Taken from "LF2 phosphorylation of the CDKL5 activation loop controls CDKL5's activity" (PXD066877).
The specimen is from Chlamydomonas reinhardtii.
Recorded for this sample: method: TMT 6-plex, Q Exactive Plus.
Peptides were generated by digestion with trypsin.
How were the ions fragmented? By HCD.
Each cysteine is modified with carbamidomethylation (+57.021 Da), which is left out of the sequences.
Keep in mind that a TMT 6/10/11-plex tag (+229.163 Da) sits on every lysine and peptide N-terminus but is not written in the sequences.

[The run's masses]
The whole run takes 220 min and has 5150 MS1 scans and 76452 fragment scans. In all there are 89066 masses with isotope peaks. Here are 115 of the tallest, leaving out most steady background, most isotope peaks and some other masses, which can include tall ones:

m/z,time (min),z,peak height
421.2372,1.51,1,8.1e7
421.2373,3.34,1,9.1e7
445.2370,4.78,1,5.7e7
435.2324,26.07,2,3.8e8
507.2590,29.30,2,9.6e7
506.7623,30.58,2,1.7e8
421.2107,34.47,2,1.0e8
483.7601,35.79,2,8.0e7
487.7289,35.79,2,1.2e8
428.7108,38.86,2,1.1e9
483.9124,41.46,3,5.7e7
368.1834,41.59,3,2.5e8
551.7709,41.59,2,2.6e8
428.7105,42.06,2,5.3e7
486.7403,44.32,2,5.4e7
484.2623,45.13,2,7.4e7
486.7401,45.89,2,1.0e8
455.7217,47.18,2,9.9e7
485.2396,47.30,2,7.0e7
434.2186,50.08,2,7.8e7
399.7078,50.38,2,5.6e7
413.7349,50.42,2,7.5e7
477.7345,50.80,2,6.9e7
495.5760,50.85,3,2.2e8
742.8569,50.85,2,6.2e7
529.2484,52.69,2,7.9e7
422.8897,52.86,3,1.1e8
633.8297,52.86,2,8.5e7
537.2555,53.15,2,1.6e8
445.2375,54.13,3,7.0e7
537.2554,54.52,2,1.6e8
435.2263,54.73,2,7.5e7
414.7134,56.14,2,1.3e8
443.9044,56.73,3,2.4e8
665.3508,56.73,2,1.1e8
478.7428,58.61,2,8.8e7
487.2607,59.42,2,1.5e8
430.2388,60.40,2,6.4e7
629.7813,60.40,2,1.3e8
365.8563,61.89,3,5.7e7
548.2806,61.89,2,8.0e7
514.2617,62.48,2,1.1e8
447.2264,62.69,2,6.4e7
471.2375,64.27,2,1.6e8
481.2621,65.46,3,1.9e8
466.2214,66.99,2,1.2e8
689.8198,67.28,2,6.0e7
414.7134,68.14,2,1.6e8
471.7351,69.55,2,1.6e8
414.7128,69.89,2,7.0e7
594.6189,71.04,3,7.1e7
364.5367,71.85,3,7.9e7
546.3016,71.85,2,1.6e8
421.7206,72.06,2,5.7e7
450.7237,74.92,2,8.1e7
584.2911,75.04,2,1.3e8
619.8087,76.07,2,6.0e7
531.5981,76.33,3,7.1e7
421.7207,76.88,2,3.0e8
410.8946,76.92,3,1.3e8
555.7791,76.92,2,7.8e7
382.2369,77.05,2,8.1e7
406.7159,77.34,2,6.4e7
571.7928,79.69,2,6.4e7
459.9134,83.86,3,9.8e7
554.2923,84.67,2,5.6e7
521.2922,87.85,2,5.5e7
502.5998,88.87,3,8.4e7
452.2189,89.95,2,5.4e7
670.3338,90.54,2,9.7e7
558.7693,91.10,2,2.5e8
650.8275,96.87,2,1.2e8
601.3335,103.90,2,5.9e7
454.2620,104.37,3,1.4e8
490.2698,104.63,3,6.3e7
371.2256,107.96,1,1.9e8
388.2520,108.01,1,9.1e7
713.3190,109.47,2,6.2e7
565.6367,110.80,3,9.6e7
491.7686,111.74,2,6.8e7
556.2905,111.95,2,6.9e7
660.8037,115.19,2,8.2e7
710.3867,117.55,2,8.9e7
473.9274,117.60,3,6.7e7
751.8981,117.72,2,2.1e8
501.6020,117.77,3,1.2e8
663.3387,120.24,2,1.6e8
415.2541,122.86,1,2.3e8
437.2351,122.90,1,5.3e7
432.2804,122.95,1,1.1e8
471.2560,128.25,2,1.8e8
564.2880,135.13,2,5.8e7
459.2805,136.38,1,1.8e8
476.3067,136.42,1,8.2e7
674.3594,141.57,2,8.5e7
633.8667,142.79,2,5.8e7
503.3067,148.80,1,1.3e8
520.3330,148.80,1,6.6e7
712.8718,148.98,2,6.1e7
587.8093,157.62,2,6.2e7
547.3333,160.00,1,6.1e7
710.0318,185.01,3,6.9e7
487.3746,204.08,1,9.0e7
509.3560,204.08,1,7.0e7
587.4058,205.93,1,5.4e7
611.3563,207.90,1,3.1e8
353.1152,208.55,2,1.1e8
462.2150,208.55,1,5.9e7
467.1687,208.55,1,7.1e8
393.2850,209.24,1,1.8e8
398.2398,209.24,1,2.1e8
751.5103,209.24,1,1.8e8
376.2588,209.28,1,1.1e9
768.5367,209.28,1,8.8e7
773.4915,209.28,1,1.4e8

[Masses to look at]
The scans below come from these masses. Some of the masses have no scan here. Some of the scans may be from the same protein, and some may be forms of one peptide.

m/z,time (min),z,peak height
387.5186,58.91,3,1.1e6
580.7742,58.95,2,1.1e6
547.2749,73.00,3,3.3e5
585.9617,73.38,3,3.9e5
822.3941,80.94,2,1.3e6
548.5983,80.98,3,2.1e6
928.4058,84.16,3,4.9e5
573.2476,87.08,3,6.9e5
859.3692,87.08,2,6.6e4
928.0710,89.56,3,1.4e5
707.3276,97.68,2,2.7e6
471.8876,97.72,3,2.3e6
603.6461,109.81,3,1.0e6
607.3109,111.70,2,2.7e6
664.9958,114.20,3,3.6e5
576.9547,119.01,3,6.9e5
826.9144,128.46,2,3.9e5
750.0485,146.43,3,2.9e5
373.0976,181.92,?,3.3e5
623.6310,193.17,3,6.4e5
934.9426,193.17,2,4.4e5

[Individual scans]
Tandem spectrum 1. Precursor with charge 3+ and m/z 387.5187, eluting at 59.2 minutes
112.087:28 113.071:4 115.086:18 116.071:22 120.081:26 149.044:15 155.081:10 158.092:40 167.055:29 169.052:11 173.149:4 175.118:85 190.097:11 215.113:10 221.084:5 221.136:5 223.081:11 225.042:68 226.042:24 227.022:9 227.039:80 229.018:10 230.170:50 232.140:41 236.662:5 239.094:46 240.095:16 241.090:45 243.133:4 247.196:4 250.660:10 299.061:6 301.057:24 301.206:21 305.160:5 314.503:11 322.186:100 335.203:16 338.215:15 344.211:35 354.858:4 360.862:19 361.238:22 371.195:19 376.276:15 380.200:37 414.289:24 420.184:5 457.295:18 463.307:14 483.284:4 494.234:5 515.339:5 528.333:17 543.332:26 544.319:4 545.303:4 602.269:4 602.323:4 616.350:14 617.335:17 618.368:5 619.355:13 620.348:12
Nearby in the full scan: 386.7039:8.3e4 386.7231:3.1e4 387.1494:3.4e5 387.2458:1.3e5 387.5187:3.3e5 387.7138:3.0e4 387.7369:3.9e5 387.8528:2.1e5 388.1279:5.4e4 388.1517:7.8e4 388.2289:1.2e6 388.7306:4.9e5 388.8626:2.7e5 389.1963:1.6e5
Ranking:
* NRS[+79.9663]GDFR (0.75)
* anything else (0.25)
From: MI domain-containing protein (CHLRE_17g696250v5, A0A2K3CNL9), if the peptide is right
Explained peaks: 175.118 y1+, 322.186 y2+, 494.234 y4+, 221.084 y5+++, 344.211 b1+, 250.660 b2++, 420.184 b5++, 158.092 y1-NH3+, 305.160 y2-NH3+, 483.284 b2-NH3+, 371.195 b5-H3PO4++, 354.858 precursor-H3PO4+++, 112.087 immonium R-NH3, 120.081 immonium F, 230.170 tag ion

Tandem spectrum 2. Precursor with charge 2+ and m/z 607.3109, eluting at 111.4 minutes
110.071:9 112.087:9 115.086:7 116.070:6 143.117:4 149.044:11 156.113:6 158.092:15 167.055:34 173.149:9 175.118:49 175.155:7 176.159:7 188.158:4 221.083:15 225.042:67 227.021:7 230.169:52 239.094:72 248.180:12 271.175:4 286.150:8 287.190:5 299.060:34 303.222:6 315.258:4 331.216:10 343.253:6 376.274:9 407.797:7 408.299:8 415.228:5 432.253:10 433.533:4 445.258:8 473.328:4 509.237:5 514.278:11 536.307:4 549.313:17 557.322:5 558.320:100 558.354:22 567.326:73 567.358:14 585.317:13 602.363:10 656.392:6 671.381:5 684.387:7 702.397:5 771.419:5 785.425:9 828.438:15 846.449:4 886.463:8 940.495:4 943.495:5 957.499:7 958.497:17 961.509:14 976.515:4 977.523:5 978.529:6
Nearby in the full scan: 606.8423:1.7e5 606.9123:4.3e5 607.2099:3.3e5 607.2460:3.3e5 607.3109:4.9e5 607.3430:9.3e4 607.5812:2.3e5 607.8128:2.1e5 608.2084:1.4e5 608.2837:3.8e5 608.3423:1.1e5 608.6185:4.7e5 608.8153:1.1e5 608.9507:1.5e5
Ranking:
* TNS[+79.9663]AVSGLR (0.99)
From: Flagellar associated protein (CHLRE_03g144887v5, A0A2K3DV63)
Explained peaks: 175.118 y1+, 432.253 y4+, 602.363 y6+, 331.216 b1+, 445.258 b2+, 158.092 y1-NH3+, 271.175 y2-NH3+, 415.228 y4-NH3+, 671.381 y7-H3PO4+, 785.425 y8-H3PO4+, 514.278 b3-H3PO4+, 585.317 b4-H3PO4+, 684.387 b5-H3PO4+, 771.419 b6-H3PO4+, 828.438 b7-H3PO4+, 303.222 a1+, 558.320 precursor-H3PO4++, 112.087 immonium R-NH3, 230.169 tag ion

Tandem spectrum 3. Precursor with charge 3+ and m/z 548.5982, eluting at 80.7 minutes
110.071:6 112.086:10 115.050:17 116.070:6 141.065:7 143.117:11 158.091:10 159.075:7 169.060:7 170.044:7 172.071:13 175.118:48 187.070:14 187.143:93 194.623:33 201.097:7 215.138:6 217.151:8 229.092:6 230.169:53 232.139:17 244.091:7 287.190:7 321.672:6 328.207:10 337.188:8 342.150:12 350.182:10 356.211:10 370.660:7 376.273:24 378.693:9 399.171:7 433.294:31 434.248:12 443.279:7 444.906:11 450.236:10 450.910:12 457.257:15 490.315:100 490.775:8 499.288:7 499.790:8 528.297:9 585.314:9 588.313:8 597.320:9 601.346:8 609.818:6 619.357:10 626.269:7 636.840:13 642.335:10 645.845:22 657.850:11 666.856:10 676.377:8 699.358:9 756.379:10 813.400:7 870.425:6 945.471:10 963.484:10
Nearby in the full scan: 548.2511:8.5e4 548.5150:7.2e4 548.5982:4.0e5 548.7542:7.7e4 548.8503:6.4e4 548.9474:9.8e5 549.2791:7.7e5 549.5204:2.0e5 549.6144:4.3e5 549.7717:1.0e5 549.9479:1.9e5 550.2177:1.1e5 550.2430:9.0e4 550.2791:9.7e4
Ranking:
* GS[+79.9663]TAGGGGGGGEGGK (0.85)
* GST[+79.9663]AGGGGGGGEGGK (0.15)
The doubt is over which residue is modified.
From: Flagellar associated protein (CHLRE_03g144887v5, A0A2K3DV63)
Explained peaks under the best match: 376.273 y1+, 433.294 y2+, 217.151 y2++, 490.315 y3+, 619.357 y4+, 676.377 y5+, 287.190 b1+, 626.269 b4+, 601.346 y4-H2O+, 356.211 b2-H3PO4+, 457.257 b3-H3PO4+, 528.297 b4-H3PO4+, 585.314 b5-H3PO4+, 642.335 b6-H3PO4+, 699.358 b7-H3PO4+, 756.379 b8-H3PO4+, 813.400 b9-H3PO4+, 870.425 b10-H3PO4+, 172.071 GGG internal, 229.092 GGGG internal, 244.091 GGE internal, 230.169 tag ion

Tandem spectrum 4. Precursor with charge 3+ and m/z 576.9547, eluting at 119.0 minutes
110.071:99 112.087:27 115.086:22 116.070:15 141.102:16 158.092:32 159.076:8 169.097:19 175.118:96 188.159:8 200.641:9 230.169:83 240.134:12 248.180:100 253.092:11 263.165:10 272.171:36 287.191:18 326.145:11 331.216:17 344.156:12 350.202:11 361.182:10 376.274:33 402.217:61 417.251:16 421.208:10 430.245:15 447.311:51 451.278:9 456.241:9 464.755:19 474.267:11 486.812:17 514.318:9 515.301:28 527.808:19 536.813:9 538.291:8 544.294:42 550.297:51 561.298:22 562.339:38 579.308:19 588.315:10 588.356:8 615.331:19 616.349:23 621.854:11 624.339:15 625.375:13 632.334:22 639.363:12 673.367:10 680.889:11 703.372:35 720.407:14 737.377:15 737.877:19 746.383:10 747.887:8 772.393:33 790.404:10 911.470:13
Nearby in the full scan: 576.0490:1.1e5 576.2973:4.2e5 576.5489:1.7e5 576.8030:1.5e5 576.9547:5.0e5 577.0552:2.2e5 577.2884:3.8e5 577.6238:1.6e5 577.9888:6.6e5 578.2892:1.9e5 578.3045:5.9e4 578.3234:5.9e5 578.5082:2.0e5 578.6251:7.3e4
Ranking:
* GDLTSRS[+79.9663]AASLGER (0.50)
* GDLTS[+79.9663]RSAASLGER (0.45)
The doubt is over which residue is modified.
From: Flagellar associated protein (CHLRE_03g144887v5, A0A2K3DV63)
Explained peaks under the best match: 175.118 y1+, 361.182 y3+, 474.267 y4+, 561.298 y5+, 632.334 y6+, 287.191 b1+, 402.217 b2+, 515.301 b3+, 616.349 b4+, 430.245 b6++, 158.092 y1-NH3+, 344.156 y3-NH3+, 772.393 y8-H3PO4+, 615.331 y12-H3PO4++, 464.755 b7-H3PO4++, 579.308 b10-H3PO4++, 588.356 a4+, 544.294 precursor-H3PO4+++, 112.087 immonium R-NH3, 230.169 tag ion

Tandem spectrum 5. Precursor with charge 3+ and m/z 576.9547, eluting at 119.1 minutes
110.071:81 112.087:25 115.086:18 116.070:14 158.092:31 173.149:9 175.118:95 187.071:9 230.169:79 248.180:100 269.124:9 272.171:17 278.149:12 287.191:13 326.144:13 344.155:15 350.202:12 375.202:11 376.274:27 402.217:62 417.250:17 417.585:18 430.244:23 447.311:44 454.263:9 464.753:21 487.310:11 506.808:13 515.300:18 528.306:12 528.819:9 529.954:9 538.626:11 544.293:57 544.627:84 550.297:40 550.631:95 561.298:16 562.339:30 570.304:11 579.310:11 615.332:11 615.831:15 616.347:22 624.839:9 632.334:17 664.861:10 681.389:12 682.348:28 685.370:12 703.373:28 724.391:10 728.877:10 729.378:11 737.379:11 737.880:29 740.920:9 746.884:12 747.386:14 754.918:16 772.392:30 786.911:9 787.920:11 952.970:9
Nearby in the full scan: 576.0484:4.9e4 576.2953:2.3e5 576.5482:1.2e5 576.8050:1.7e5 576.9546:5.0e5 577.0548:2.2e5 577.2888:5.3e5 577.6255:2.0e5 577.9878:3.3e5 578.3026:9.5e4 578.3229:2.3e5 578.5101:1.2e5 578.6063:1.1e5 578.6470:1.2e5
Ranking:
* GDLTSRS[+79.9663]AASLGER (0.85)
* GDLTS[+79.9663]RSAASLGER (0.10)
The doubt is over which residue is modified.
From: Flagellar associated protein (CHLRE_03g144887v5, A0A2K3DV63)
Explained peaks under the best match: 175.118 y1+, 561.298 y5+, 632.334 y6+, 287.191 b1+, 402.217 b2+, 515.300 b3+, 616.347 b4+, 703.373 b5+, 430.244 b6++, 158.092 y1-NH3+, 344.155 y3-NH3+, 772.392 y8-H3PO4+, 615.332 y12-H3PO4++, 685.370 b5-H2O+, 464.753 b7-H3PO4++, 579.310 b10-H3PO4++, 728.877 b13-H3PO4++, 487.310 a3+, 544.293 precursor-H3PO4+++, 112.087 immonium R-NH3, 230.169 tag ion, 544.627 precursor-H3PO4+++ isotope, 615.831 y12-H3PO4++ isotope, 729.378 b13-H3PO4++ isotope

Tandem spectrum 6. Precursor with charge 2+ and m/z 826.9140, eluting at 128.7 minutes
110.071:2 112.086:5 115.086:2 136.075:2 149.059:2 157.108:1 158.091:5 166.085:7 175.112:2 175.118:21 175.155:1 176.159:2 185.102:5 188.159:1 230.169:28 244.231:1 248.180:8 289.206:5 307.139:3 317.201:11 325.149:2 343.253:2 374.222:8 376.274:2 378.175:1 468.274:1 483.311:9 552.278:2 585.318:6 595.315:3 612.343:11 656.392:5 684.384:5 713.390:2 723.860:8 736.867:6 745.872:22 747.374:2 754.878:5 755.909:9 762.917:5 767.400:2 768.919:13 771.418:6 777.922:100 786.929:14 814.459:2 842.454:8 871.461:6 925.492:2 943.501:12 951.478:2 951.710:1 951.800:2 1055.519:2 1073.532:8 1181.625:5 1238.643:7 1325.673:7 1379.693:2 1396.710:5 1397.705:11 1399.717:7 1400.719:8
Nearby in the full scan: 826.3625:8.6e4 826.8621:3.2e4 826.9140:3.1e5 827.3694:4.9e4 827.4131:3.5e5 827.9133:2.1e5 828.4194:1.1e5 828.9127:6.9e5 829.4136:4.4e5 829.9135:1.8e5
Ranking:
* SGPGGVSATPGS[+79.9663]TIR (0.65)
* SGPGGVSATPGST[+79.9663]IR (0.35)
The doubt is over which residue is modified.
From: Flagellar associated protein (CHLRE_03g144887v5, A0A2K3DV63)
Explained peaks under the best match: 175.118 y1+, 317.201 b1+, 374.222 b2+, 585.318 b5+, 684.384 b6+, 771.418 b7+, 842.454 b8+, 943.501 b9+, 157.108 y1-H2O+, 158.091 y1-NH3+, 612.343 y6-H3PO4+, 713.390 y7-H3PO4+, 871.461 y9-H3PO4+, 1181.625 y13-H3PO4+, 1238.643 y14-H3PO4+, 925.492 b9-H2O+, 289.206 a1+, 656.392 a6+, 814.459 a8+, 777.922 precursor-H3PO4++, 112.086 immonium R-NH3, 230.169 tag ion

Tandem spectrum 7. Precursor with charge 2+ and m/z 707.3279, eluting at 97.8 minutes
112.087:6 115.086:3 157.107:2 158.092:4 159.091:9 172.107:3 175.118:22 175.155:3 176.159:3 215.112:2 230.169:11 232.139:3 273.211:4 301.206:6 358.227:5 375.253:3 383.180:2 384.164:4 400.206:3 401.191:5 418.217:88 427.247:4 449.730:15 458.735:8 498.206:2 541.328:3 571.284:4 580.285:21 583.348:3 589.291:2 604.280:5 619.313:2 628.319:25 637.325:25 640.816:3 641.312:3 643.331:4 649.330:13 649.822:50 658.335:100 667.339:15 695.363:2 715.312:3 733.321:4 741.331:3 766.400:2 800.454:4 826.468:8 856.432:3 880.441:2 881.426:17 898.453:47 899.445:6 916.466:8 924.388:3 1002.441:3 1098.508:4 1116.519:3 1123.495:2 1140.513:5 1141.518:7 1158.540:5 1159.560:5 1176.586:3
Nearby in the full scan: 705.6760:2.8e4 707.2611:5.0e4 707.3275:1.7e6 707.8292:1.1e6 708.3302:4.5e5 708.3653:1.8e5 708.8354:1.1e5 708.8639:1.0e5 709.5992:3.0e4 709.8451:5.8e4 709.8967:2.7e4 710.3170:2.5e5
Ranking:
* AGS[+79.9663]READWGR (0.99)
From: MI domain-containing protein (CHLRE_17g696250v5, A0A2K3CNL9)
Explained peaks: 175.118 y1+, 232.139 y2+, 418.217 y3+, 604.280 y5+, 733.321 y6+, 301.206 b1+, 358.227 b2+, 157.107 y1-H2O+, 158.092 y1-NH3+, 215.112 y2-NH3+, 400.206 y3-H2O+, 401.191 y3-NH3+, 715.312 y6-H2O+, 427.247 b3-H3PO4+, 583.348 b4-H3PO4+, 898.453 b7-H3PO4+, 449.730 b7-H3PO4++, 571.284 b9-H3PO4++, 273.211 a1+, 658.335 precursor-H3PO4++, 112.087 immonium R-NH3, 159.091 immonium W, 230.169 tag ion

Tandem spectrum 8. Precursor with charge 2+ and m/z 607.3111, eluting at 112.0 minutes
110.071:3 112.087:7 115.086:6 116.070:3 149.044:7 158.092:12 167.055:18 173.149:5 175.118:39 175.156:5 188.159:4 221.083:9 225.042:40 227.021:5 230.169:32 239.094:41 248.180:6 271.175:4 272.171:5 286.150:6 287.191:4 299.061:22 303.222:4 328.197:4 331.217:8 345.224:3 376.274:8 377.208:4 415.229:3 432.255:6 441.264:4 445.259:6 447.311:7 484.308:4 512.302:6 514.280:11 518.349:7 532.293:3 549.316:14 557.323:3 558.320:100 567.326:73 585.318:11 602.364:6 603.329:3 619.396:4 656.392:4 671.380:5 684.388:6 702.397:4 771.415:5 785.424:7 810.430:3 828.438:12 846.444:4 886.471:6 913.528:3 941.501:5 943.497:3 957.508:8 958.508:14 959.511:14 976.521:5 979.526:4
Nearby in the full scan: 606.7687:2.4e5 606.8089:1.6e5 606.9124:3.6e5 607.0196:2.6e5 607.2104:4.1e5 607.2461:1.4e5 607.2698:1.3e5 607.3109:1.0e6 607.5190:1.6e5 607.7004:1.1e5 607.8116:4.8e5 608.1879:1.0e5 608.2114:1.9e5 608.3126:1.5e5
The same precursor as scan 2. Shared peaks include that scan's b1+, b2+, y1+, y4+ and y6+.
Ranking:
* TNS[+79.9663]AVSGLR (0.95)
From: Flagellar associated protein (CHLRE_03g144887v5, A0A2K3DV63)
Explained peaks: 175.118 y1+, 345.224 y3+, 432.255 y4+, 602.364 y6+, 331.217 b1+, 445.259 b2+, 158.092 y1-NH3+, 271.175 y2-NH3+, 328.197 y3-NH3+, 415.229 y4-NH3+, 671.380 y7-H3PO4+, 785.424 y8-H3PO4+, 514.280 b3-H3PO4+, 585.318 b4-H3PO4+, 684.388 b5-H3PO4+, 771.415 b6-H3PO4+, 828.438 b7-H3PO4+, 303.222 a1+, 558.320 precursor-H3PO4++, 112.087 immonium R-NH3, 230.169 tag ion

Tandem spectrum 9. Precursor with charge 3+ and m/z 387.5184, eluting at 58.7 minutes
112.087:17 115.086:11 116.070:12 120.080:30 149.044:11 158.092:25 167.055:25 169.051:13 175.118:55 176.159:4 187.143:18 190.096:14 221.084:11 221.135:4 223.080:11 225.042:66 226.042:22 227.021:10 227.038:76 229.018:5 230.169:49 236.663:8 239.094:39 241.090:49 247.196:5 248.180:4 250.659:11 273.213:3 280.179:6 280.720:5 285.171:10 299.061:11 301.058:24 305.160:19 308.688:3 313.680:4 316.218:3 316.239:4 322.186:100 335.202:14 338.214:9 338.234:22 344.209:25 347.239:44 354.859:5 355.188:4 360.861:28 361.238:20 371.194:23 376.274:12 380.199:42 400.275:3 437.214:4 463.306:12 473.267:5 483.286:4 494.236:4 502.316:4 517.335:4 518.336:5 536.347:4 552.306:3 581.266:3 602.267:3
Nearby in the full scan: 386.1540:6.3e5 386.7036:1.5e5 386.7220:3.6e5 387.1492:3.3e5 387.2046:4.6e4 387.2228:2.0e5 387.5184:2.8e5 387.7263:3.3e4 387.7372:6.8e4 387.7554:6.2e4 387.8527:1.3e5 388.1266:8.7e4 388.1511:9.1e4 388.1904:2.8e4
Ranking:
* NRS[+79.9663]GDFR (0.95)
From: MI domain-containing protein (CHLRE_17g696250v5, A0A2K3CNL9)
Explained peaks: 175.118 y1+, 322.186 y2+, 437.214 y3+, 494.236 y4+, 221.084 y5+++, 344.209 b1+, 250.659 b2++, 158.092 y1-NH3+, 305.160 y2-NH3+, 483.286 b2-NH3+, 285.171 b3-H3PO4++, 313.680 b4-H3PO4++, 371.194 b5-H3PO4++, 316.218 a1+, 354.859 precursor-H3PO4+++, 112.087 immonium R-NH3, 120.080 immonium F, 230.169 tag ion

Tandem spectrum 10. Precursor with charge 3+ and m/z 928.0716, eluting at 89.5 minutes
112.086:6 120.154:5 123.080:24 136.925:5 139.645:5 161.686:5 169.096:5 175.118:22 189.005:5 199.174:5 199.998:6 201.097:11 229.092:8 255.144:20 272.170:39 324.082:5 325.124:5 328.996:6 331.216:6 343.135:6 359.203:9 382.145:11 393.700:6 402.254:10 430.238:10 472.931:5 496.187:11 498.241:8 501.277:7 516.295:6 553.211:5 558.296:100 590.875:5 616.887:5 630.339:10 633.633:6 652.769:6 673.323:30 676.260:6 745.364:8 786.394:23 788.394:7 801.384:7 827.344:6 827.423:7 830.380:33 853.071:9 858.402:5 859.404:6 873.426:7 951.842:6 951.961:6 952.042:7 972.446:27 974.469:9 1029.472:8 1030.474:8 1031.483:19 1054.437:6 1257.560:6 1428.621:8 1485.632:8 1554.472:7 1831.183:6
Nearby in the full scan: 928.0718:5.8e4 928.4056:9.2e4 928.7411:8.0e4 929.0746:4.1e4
Ranking:
* TAGGGGS[+79.9663]SSTGPAGGGGGGGGGGGGGAN[+0.9840]GAASPR (0.90)
From: Flagellar associated protein (CHLRE_03g144887v5, A0A2K3DV63)
Explained peaks: 175.118 y1+, 272.170 y2+, 359.203 y3+, 430.238 y4+, 501.277 y5+, 558.296 y6+, 673.323 y7+, 801.384 y9+, 858.402 y10+, 972.446 y12+, 1029.472 y13+, 1257.560 y17+, 1428.621 y20+, 1485.632 y21+, 331.216 b1+, 402.254 b2+, 516.295 b4+, 630.339 b6+, 255.144 y2-NH3+, 786.394 b8-H3PO4+, 873.426 b9-H3PO4+, 974.469 b10-H3PO4+, 1054.437 b10-H2O+, 1031.483 b11-H3PO4+, 169.096 PA internal, 229.092 GGGG internal, 112.086 immonium R-NH3, 1030.474 y13+ isotope

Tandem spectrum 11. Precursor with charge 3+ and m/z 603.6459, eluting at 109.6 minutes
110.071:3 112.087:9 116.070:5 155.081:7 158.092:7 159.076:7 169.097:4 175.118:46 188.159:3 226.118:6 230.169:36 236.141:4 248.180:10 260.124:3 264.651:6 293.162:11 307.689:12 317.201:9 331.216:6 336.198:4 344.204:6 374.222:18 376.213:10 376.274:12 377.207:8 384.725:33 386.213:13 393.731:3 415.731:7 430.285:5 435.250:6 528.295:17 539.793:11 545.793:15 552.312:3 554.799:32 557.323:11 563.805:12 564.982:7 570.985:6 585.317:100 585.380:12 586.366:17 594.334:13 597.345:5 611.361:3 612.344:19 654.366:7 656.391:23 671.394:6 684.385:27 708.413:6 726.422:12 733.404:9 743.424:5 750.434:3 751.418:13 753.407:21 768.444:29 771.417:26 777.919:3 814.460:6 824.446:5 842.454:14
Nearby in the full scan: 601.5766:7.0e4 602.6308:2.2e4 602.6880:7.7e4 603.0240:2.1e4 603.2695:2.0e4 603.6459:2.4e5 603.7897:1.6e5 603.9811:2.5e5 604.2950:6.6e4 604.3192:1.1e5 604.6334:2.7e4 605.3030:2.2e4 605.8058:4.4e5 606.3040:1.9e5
Ranking:
* SGPGGVSATPGS[+79.9663]TIRR (0.65)
* SGPGGVSATPGST[+79.9663]IRR (0.35)
The doubt is over which residue is modified.
From: Flagellar associated protein (CHLRE_03g144887v5, A0A2K3DV63)
Explained peaks under the best match: 175.118 y1+, 331.216 y2+, 317.201 b1+, 374.222 b2+, 528.295 b4+, 585.317 b5+, 684.385 b6+, 771.417 b7+, 842.454 b8+, 158.092 y1-NH3+, 307.689 y5-H3PO4++, 671.394 y6-H3PO4+, 336.198 y6-H3PO4++, 768.444 y7-H3PO4+, 384.725 y7-H3PO4++, 435.250 y8-H3PO4++, 753.407 b7-H2O+, 824.446 b8-H2O+, 557.323 a5+, 656.391 a6+, 743.424 a7+, 814.460 a8+, 570.985 precursor-H3PO4+++, 155.081 GP internal, 159.076 SA internal, 260.124 SAT internal, 112.087 immonium R-NH3, 230.169 tag ion

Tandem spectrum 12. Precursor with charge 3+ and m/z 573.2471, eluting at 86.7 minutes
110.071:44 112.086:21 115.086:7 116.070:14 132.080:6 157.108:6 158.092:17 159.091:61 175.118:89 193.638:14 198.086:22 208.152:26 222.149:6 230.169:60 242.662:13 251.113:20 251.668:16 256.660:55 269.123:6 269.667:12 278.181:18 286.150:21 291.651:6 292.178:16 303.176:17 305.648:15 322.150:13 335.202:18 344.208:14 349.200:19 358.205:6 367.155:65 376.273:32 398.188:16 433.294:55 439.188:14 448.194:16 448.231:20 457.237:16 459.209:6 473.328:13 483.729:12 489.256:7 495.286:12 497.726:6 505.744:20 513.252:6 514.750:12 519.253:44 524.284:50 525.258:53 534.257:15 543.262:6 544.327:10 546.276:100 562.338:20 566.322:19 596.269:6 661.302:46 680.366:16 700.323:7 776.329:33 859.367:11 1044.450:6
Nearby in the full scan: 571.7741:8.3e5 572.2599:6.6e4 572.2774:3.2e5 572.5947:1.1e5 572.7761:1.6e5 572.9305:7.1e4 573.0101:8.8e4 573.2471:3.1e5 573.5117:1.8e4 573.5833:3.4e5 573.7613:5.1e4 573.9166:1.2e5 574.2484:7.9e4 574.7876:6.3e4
Ranking:
* RGS[+79.9663]ANM[+15.9949]DDGWQR (0.99)
From: MI domain-containing protein (CHLRE_17g696250v5, A0A2K3CNL9)
Explained peaks: 175.118 y1+, 303.176 y2+, 489.256 y3+, 546.276 y4+, 661.302 y5+, 776.329 y6+, 193.638 b1++, 222.149 b2++, 305.648 b3++, 398.188 b5++, 157.108 y1-H2O+, 158.092 y1-NH3+, 286.150 y2-NH3+, 322.150 y5-H2O++, 1044.450 y9-CH4SO+, 256.660 b3-H3PO4++, 292.178 b4-H3PO4++, 349.200 b5-H3PO4++, 859.367 precursor++, 112.086 immonium R-NH3, 159.091 immonium W, 230.169 tag ion

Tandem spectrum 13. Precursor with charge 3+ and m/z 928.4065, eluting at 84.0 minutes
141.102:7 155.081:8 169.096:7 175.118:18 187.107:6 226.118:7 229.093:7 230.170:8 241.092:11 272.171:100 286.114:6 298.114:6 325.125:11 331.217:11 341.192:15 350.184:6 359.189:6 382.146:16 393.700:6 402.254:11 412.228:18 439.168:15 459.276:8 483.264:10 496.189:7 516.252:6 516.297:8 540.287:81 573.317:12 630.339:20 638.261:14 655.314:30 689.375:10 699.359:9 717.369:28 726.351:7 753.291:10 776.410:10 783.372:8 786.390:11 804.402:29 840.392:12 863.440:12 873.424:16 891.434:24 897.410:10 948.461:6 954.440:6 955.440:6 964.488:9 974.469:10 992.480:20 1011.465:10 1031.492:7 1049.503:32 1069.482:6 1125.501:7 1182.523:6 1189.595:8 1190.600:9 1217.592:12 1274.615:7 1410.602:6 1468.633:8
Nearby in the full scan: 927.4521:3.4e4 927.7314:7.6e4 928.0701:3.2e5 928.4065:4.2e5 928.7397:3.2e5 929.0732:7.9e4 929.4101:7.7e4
Ranking:
* TAGGGGSSSTGPAGGGGGGGGGGGGGAN[+0.9840]GAAS[+79.9663]PR as its M+1 isotope (0.90)
From: Flagellar associated protein (CHLRE_03g144887v5, A0A2K3DV63)
Explained peaks: 175.118 y1+, 272.171 y2+, 439.168 y3+, 638.261 y6+, 753.291 y7+, 331.217 b1+, 402.254 b2+, 459.276 b3+, 516.297 b4+, 573.317 b5+, 630.339 b6+, 717.369 b7+, 804.402 b8+, 891.434 b9+, 992.480 b10+, 1049.503 b11+, 1217.592 b13+, 1274.615 b14+, 341.192 y3-H3PO4+, 412.228 y4-H3PO4+, 483.264 y5-H3PO4+, 540.287 y6-H3PO4+, 655.314 y7-H3PO4+, 726.351 y8-H3PO4+, 783.372 y9-H3PO4+, 840.392 y10-H3PO4+, 897.410 y11-H3PO4+, 954.440 y12-H3PO4+, 1011.465 y13-H3PO4+, 1125.501 y15-H3PO4+, 1182.523 y16-H3PO4+, 1410.602 y20-H3PO4+, 699.359 b7-H2O+, 786.390 b8-H2O+, 873.424 b9-H2O+, 974.469 b10-H2O+, 1031.492 b11-H2O+, 689.375 a7+, 776.410 a8+, 863.440 a9+, 964.488 a10+, 1189.595 a13+, 141.102 PA-CO internal, 155.081 GP internal, 169.096 PA internal, 226.118 GPA internal, 229.093 GGGG internal, 230.170 tag ion, 955.440 y12-H3PO4+ isotope, 1190.600 a13+ isotope

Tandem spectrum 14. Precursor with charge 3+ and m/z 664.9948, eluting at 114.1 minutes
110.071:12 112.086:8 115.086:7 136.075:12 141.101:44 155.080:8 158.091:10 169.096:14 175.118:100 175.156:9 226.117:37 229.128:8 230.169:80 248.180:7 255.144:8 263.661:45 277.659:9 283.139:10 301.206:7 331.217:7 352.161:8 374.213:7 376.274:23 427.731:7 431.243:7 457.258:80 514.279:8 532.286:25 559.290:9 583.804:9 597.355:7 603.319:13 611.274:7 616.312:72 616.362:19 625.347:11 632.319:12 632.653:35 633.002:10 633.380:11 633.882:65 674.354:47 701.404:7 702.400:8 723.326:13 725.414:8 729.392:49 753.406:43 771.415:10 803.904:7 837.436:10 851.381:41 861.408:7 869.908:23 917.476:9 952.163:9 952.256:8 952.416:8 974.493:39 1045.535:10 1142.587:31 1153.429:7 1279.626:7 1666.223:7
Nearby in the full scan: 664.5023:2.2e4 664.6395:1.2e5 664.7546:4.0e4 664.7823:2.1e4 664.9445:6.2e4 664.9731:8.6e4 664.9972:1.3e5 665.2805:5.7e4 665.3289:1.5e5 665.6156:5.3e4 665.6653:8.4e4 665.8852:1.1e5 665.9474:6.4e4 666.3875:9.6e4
Ranking:
* TGS[+79.9663]PAQPAGGSVAASAGAAR (0.99)
From: MI domain-containing protein (CHLRE_17g696250v5, A0A2K3CNL9)
Explained peaks: 175.118 y1+, 374.213 y4+, 532.286 y6+, 603.319 y7+, 674.354 y8+, 917.476 y11+, 974.493 y12+, 1045.535 y13+, 1142.587 y14+, 331.217 b1+, 723.326 b5+, 851.381 b6+, 158.091 y1-NH3+, 229.128 y2-NH3+, 457.258 b3-H3PO4+, 625.347 b5-H3PO4+, 753.406 b6-H3PO4+, 226.117 PAG internal, 283.139 PAGG internal, 112.086 immonium R-NH3, 230.169 tag ion

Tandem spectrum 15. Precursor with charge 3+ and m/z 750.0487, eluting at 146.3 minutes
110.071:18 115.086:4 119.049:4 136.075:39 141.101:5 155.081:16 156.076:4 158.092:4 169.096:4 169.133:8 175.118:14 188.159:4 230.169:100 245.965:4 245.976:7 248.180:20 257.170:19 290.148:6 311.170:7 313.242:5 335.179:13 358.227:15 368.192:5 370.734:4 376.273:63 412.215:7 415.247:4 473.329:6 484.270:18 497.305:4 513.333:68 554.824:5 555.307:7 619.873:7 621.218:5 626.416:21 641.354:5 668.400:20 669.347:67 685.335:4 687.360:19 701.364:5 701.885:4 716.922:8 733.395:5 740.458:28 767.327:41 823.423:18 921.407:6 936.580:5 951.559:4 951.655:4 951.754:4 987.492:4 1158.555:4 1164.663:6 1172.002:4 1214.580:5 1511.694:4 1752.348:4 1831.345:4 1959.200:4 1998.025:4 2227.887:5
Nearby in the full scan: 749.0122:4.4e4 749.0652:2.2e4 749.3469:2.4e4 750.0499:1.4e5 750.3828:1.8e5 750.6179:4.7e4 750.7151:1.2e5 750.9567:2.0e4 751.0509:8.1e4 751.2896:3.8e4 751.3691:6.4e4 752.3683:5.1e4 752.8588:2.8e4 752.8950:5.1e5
Ranking:
* QGS[+79.9663]ANPGYGGGGPVNLHK (0.99)
From: MI domain-containing protein (CHLRE_17g696250v5, A0A2K3CNL9)
Explained peaks: 376.273 y1+, 513.333 y2+, 257.170 y2++, 626.416 y3+, 740.458 y4+, 370.734 y4++, 936.580 y6+, 497.305 y7++, 1164.663 y10+, 358.227 b1+, 415.247 b2+, 767.327 b5+, 921.407 b7+, 484.270 b3-H3PO4+, 555.307 b4-H3PO4+, 669.347 b5-H3PO4+, 823.423 b7-H3PO4+, 1214.580 b12-H3PO4+, 155.081 PG internal, 311.170 PVN internal, 368.192 GPVN internal, 110.071 immonium H, 136.075 immonium Y, 230.169 tag ion

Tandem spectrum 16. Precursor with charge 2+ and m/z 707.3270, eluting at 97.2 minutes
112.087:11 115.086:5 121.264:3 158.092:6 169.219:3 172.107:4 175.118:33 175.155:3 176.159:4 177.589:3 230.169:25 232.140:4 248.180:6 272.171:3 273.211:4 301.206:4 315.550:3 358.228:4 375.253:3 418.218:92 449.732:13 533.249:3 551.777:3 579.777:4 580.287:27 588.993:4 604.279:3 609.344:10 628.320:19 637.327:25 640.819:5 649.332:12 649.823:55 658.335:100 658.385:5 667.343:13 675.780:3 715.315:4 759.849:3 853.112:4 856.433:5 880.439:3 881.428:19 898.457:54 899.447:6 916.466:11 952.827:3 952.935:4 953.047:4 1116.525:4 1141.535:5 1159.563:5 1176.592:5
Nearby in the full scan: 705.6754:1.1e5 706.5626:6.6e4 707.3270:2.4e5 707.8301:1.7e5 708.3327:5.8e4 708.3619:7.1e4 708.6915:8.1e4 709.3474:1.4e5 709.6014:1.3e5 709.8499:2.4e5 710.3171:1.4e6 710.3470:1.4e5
Same precursor as scan 7. Shared peaks include scan 7's b1+, b2+, y1+, y2+, y3+ and y5+.
Ranking:
* AGS[+79.9663]READWGR (0.99)
From: MI domain-containing protein (CHLRE_17g696250v5, A0A2K3CNL9)
Explained peaks: 175.118 y1+, 232.140 y2+, 418.218 y3+, 533.249 y4+, 604.279 y5+, 301.206 b1+, 358.228 b2+, 158.092 y1-NH3+, 715.315 y6-H2O+, 898.457 b7-H3PO4+, 449.732 b7-H3PO4++, 273.211 a1+, 658.335 precursor-H3PO4++, 112.087 immonium R-NH3, 230.169 tag ion

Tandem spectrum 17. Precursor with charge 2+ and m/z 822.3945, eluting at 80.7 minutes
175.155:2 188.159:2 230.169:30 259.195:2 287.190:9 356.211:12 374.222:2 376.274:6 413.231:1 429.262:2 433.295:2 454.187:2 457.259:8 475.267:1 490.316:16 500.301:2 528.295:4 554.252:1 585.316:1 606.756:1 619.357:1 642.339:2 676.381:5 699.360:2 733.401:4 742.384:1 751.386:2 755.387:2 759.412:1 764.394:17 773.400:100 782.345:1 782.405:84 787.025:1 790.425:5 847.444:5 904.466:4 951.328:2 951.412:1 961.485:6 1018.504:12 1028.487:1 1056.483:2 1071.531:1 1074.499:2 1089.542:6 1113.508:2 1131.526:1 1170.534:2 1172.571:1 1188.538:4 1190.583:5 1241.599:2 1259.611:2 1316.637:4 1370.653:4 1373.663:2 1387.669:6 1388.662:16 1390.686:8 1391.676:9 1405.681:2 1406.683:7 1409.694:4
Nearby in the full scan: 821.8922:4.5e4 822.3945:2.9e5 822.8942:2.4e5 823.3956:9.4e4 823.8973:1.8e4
Same neutral mass as scan 3, at another charge and at about the same time. Recurring here: that scan's b1+, y1+, y2+, y3+, y4+ and y5+.
Ranking:
* GS[+79.9663]TAGGGGGGGEGGK (0.85)
* GST[+79.9663]AGGGGGGGEGGK (0.15)
The doubt is over which residue is modified.
From: Flagellar associated protein (CHLRE_03g144887v5, A0A2K3DV63)
Explained peaks under the best match: 376.274 y1+, 433.295 y2+, 490.316 y3+, 619.357 y4+, 676.381 y5+, 733.401 y6+, 790.425 y7+, 847.444 y8+, 904.466 y9+, 961.485 y10+, 1018.504 y11+, 1089.542 y12+, 1190.583 y13+, 287.190 b1+, 454.187 b2+, 1071.531 y12-H2O+, 1172.571 y13-H2O+, 1259.611 y14-H3PO4+, 356.211 b2-H3PO4+, 457.259 b3-H3PO4+, 528.295 b4-H3PO4+, 585.316 b5-H3PO4+, 642.339 b6-H3PO4+, 699.360 b7-H3PO4+, 1056.483 b12-H3PO4+, 1113.508 b13-H3PO4+, 1170.534 b14-H3PO4+, 259.195 a1+, 773.400 precursor-H3PO4++, 230.169 tag ion

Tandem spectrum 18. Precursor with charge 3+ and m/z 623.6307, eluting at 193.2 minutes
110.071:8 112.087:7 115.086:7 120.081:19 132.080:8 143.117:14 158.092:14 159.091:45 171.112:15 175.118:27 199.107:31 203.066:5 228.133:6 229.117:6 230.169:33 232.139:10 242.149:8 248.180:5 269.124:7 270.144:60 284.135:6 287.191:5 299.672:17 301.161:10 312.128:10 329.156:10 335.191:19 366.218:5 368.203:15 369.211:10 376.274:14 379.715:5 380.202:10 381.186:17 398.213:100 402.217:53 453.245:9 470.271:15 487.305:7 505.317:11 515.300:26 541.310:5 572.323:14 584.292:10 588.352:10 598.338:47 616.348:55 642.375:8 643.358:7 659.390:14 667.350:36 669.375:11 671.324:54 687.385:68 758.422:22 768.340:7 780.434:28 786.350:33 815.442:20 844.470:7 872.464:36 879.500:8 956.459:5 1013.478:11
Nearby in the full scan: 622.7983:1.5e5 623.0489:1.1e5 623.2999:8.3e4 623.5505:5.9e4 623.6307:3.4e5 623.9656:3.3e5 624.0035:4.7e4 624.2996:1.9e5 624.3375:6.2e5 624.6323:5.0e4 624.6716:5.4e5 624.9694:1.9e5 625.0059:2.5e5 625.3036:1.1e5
Ranking:
* GDLTAAGGLDSWPS[+79.9663]GR (0.99)
From: Flagellar associated protein (CHLRE_03g144887v5, A0A2K3DV63)
Explained peaks: 175.118 y1+, 232.139 y2+, 287.191 b1+, 402.217 b2+, 515.300 b3+, 616.348 b4+, 687.385 b5+, 758.422 b6+, 815.442 b7+, 872.464 b8+, 158.092 y1-NH3+, 301.161 y3-H3PO4+, 398.213 y4-H3PO4+, 584.292 y5-H3PO4+, 671.324 y6-H3PO4+, 786.350 y7-H3PO4+, 956.459 y9-H3PO4+, 1013.478 y10-H3PO4+, 598.338 b4-H2O+, 669.375 b5-H2O+, 487.305 a3+, 588.352 a4+, 659.390 a5+, 844.470 a8+, 143.117 GL-CO internal, 171.112 GL internal, 203.066 DS internal, 228.133 GGL internal, 229.117 DL internal, 112.087 immonium R-NH3, 159.091 immonium W, 230.169 tag ion

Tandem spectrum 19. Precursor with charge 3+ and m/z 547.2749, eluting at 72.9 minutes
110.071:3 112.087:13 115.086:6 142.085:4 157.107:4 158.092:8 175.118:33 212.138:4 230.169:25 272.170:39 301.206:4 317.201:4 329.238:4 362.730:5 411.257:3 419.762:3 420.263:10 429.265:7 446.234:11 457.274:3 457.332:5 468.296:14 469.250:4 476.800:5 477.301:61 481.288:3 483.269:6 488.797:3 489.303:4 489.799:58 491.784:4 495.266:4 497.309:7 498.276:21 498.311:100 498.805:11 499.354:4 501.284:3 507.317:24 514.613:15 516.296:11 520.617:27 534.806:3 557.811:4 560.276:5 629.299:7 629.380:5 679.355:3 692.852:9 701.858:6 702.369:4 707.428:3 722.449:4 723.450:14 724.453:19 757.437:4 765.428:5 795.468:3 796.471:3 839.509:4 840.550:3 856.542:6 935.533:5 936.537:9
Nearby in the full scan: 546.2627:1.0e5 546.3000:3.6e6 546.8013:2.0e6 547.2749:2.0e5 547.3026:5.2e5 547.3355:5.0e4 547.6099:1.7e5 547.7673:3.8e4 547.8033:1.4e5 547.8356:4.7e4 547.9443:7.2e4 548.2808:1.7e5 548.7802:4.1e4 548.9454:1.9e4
Ranking:
* AQSLQRS[+79.9663]NPSSR (0.95)
From: U-box domain-containing protein (CHLRE_08g383550v5, A0A2K3DI85)
Explained peaks: 175.118 y1+, 446.234 y4+, 560.276 y5+, 301.206 b1+, 429.265 b2+, 516.296 b3+, 629.380 b4+, 757.437 b5+, 457.274 b6++, 157.107 y1-H2O+, 158.092 y1-NH3+, 629.299 y6-H3PO4+, 411.257 b2-H2O+, 491.784 b7-H3PO4++, 514.613 precursor-H3PO4+++, 112.087 immonium R-NH3, 230.169 tag ion

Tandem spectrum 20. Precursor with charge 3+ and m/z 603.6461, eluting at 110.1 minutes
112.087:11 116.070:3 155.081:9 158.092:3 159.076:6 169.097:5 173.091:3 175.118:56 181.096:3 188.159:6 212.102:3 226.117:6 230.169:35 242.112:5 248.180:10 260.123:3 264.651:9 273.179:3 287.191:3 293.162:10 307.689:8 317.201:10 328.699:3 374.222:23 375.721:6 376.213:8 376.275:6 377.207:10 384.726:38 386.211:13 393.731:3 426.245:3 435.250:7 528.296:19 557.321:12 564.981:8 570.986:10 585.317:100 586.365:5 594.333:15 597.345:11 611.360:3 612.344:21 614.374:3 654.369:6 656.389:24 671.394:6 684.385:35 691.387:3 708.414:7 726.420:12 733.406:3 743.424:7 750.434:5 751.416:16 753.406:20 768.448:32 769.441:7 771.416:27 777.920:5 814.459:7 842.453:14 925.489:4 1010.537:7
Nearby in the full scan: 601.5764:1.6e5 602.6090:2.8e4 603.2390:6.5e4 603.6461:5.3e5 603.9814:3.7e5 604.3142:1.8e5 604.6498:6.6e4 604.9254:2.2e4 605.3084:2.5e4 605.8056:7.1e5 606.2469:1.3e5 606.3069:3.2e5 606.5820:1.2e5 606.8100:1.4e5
Ranking:
* SGPGGVSATPGS[+79.9663]TIRR (0.75)
* SGPGGVSATPGST[+79.9663]IRR (0.20)
The doubt is over which residue is modified.
From: Flagellar associated protein (CHLRE_03g144887v5, A0A2K3DV63)
Explained peaks under the best match: 175.118 y1+, 273.179 y4++, 317.201 b1+, 374.222 b2+, 528.296 b4+, 585.317 b5+, 684.385 b6+, 771.416 b7+, 842.453 b8+, 158.092 y1-NH3+, 614.374 y5-H3PO4+, 307.689 y5-H3PO4++, 671.394 y6-H3PO4+, 768.448 y7-H3PO4+, 384.726 y7-H3PO4++, 435.250 y8-H3PO4++, 753.406 b7-H2O+, 925.489 b9-H2O+, 557.321 a5+, 656.389 a6+, 743.424 a7+, 814.459 a8+, 570.986 precursor-H3PO4+++, 155.081 GP internal, 159.076 SA internal, 173.091 AT internal, 212.102 GPG internal, 242.112 SAT-H2O internal, 260.123 SAT internal, 112.087 immonium R-NH3, 230.169 tag ion

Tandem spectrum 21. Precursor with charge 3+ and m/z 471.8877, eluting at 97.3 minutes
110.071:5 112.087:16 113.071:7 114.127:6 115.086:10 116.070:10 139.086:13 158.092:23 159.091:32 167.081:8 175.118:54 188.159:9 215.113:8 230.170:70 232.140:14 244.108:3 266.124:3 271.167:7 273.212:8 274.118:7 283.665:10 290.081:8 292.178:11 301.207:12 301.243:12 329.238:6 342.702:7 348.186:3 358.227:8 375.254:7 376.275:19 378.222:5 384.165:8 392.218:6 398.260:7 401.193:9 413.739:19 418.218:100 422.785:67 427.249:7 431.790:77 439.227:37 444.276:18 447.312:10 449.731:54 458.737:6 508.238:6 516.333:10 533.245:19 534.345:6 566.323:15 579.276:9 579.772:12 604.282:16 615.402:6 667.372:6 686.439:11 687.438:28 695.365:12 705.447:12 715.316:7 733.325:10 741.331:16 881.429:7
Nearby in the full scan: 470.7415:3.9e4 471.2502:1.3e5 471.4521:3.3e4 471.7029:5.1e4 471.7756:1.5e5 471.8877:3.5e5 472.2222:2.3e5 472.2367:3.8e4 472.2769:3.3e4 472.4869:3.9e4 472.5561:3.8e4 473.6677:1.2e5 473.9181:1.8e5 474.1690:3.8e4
Same neutral mass as scan 7, at another charge and at about the same time. Shared peaks include scan 7's b1+, b2+, y1+, y2+, y3+, y5+ and y6+.
Ranking:
* AGS[+79.9663]READWGR (0.99)
From: MI domain-containing protein (CHLRE_17g696250v5, A0A2K3CNL9)
Explained peaks: 175.118 y1+, 232.140 y2+, 418.218 y3+, 533.245 y4+, 604.282 y5+, 733.325 y6+, 301.207 b1+, 358.227 b2+, 158.092 y1-NH3+, 215.113 y2-NH3+, 401.193 y3-NH3+, 715.316 y6-H2O+, 508.238 y9-H3PO4++, 427.249 b3-H3PO4+, 292.178 b4-H3PO4++, 392.218 b6-H3PO4++, 449.731 b7-H3PO4++, 273.212 a1+, 439.227 precursor-H3PO4+++, 244.108 WG internal, 112.087 immonium R-NH3, 159.091 immonium W, 230.170 tag ion

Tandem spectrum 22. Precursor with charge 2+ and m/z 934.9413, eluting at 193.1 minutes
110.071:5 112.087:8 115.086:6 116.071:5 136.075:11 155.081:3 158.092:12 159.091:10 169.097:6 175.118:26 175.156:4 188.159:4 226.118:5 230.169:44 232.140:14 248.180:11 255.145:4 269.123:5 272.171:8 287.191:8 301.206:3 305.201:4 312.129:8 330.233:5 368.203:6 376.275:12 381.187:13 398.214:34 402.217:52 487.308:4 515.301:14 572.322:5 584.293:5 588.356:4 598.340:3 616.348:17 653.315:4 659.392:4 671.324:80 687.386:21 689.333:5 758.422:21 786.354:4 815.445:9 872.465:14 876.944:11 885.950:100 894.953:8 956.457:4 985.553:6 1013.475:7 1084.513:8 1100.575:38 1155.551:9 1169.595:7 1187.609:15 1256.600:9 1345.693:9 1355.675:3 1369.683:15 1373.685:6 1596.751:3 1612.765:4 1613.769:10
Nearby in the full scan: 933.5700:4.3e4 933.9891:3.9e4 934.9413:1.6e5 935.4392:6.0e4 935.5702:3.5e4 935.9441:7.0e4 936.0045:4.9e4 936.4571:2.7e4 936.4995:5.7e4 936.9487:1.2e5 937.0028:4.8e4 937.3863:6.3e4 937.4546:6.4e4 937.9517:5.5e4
Same neutral mass as scan 18, at another charge and at about the same time. The peaks in common include scan 18's b3+, b4+, b5+, b6+, b7+, b8+, y1+ and y2+.
Ranking:
* GDLTAAGGLDSWPS[+79.9663]GR (0.99)
From: Flagellar associated protein (CHLRE_03g144887v5, A0A2K3DV63)
Explained peaks: 175.118 y1+, 232.140 y2+, 287.191 b1+, 402.217 b2+, 515.301 b3+, 616.348 b4+, 687.386 b5+, 758.422 b6+, 815.445 b7+, 872.465 b8+, 985.553 b9+, 1100.575 b10+, 1187.609 b11+, 1373.685 b12+, 158.092 y1-NH3+, 398.214 y4-H3PO4+, 584.293 y5-H3PO4+, 671.324 y6-H3PO4+, 786.354 y7-H3PO4+, 956.457 y9-H3PO4+, 1013.475 y10-H3PO4+, 1084.513 y11-H3PO4+, 1155.551 y12-H3PO4+, 1256.600 y13-H3PO4+, 1369.683 y14-H3PO4+, 598.340 b4-H2O+, 1169.595 b11-H2O+, 1355.675 b12-H2O+, 487.308 a3+, 588.356 a4+, 659.392 a5+, 1345.693 a12+, 885.950 precursor-H3PO4++, 112.087 immonium R-NH3, 159.091 immonium W, 230.169 tag ion

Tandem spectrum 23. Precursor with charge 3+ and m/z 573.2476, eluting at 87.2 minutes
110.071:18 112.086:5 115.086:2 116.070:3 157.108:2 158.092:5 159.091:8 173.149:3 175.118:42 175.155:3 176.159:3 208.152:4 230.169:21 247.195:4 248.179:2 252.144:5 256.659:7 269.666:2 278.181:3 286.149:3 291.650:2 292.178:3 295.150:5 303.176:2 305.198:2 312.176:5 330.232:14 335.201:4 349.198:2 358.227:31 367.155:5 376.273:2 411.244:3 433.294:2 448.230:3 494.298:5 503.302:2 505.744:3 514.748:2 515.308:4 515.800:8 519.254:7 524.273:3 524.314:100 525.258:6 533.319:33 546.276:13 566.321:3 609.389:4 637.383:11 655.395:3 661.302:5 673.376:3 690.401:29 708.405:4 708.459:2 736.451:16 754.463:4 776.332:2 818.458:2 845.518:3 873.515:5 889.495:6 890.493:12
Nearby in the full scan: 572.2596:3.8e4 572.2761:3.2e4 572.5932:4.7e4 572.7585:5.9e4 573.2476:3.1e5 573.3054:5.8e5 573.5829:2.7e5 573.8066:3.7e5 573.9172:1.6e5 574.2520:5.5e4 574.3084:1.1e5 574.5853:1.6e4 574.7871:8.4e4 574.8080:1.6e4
The same precursor as scan 12. Recurring here: that scan's y1+, y2+, y4+, y5+ and y6+.
Ranking:
* RGS[+79.9663]ANM[+15.9949]DDGWQR (0.99)
From: MI domain-containing protein (CHLRE_17g696250v5, A0A2K3CNL9)
Explained peaks: 175.118 y1+, 303.176 y2+, 546.276 y4+, 661.302 y5+, 776.332 y6+, 157.108 y1-H2O+, 158.092 y1-NH3+, 286.149 y2-NH3+, 256.659 b3-H3PO4++, 292.178 b4-H3PO4++, 349.198 b5-H3PO4++, 112.086 immonium R-NH3, 159.091 immonium W, 230.169 tag ion

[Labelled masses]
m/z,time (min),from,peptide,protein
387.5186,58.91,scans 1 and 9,NRS[+79.9663]GDFR,MI domain-containing protein (A0A2K3CNL9)
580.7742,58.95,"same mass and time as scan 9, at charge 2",NRS[+79.9663]GDFR,MI domain-containing protein (A0A2K3CNL9)
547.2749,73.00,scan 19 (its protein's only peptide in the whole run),AQSLQRS[+79.9663]NPSSR,U-box domain-containing protein (A0A2K3DI85) (rests on one peptide)
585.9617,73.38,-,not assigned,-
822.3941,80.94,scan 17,GS[+79.9663]TAGGGGGGGEGGK (site uncertain),Flagellar associated protein (A0A2K3DV63)
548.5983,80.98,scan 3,GS[+79.9663]TAGGGGGGGEGGK (site uncertain),Flagellar associated protein (A0A2K3DV63)
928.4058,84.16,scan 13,TAGGGGSSSTGPAGGGGGGGGGGGGGAN[+0.9840]GAAS[+79.9663]PR as its M+1 isotope,Flagellar associated protein (A0A2K3DV63)
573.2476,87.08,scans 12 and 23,RGS[+79.9663]ANM[+15.9949]DDGWQR,MI domain-containing protein (A0A2K3CNL9)
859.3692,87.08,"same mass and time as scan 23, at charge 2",RGS[+79.9663]ANM[+15.9949]DDGWQR,MI domain-containing protein (A0A2K3CNL9)
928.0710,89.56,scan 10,TAGGGGS[+79.9663]SSTGPAGGGGGGGGGGGGGAN[+0.9840]GAASPR,Flagellar associated protein (A0A2K3DV63)
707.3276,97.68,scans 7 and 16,AGS[+79.9663]READWGR,MI domain-containing protein (A0A2K3CNL9)
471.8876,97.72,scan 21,AGS[+79.9663]READWGR,MI domain-containing protein (A0A2K3CNL9)
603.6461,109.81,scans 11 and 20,SGPGGVSATPGS[+79.9663]TIRR (site uncertain),Flagellar associated protein (A0A2K3DV63)
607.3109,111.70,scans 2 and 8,TNS[+79.9663]AVSGLR,Flagellar associated protein (A0A2K3DV63)
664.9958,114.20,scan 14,TGS[+79.9663]PAQPAGGSVAASAGAAR,MI domain-containing protein (A0A2K3CNL9)
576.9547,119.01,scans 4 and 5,GDLTSRS[+79.9663]AASLGER (site uncertain),Flagellar associated protein (A0A2K3DV63)
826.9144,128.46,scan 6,SGPGGVSATPGS[+79.9663]TIR (site uncertain),Flagellar associated protein (A0A2K3DV63)
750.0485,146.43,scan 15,QGS[+79.9663]ANPGYGGGGPVNLHK,MI domain-containing protein (A0A2K3CNL9)
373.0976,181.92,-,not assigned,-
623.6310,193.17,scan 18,GDLTAAGGLDSWPS[+79.9663]GR,Flagellar associated protein (A0A2K3DV63)
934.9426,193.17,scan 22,GDLTAAGGLDSWPS[+79.9663]GR,Flagellar associated protein (A0A2K3DV63)

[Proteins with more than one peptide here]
- Scans 2, 3, 4, 5, 6, 8, 10, 11, 13, 17, 18, 20 and 22: 7 peptides of Flagellar associated protein (CHLRE_03g144887v5, A0A2K3DV63). These scans cover residues 113-121, 484-497, 738-752, 830-879 and 1273-1288 of its 2974 residues.
- Scans 7, 9, 12, 14, 15, 16, 21 and 23: 5 peptides of MI domain-containing protein (CHLRE_17g696250v5, A0A2K3CNL9). These scans cover residues 990-999, 1004-1010, 1043-1054, 1078-1095 and 1506-1525 of its 1774 residues. Scan 1 may belong here too.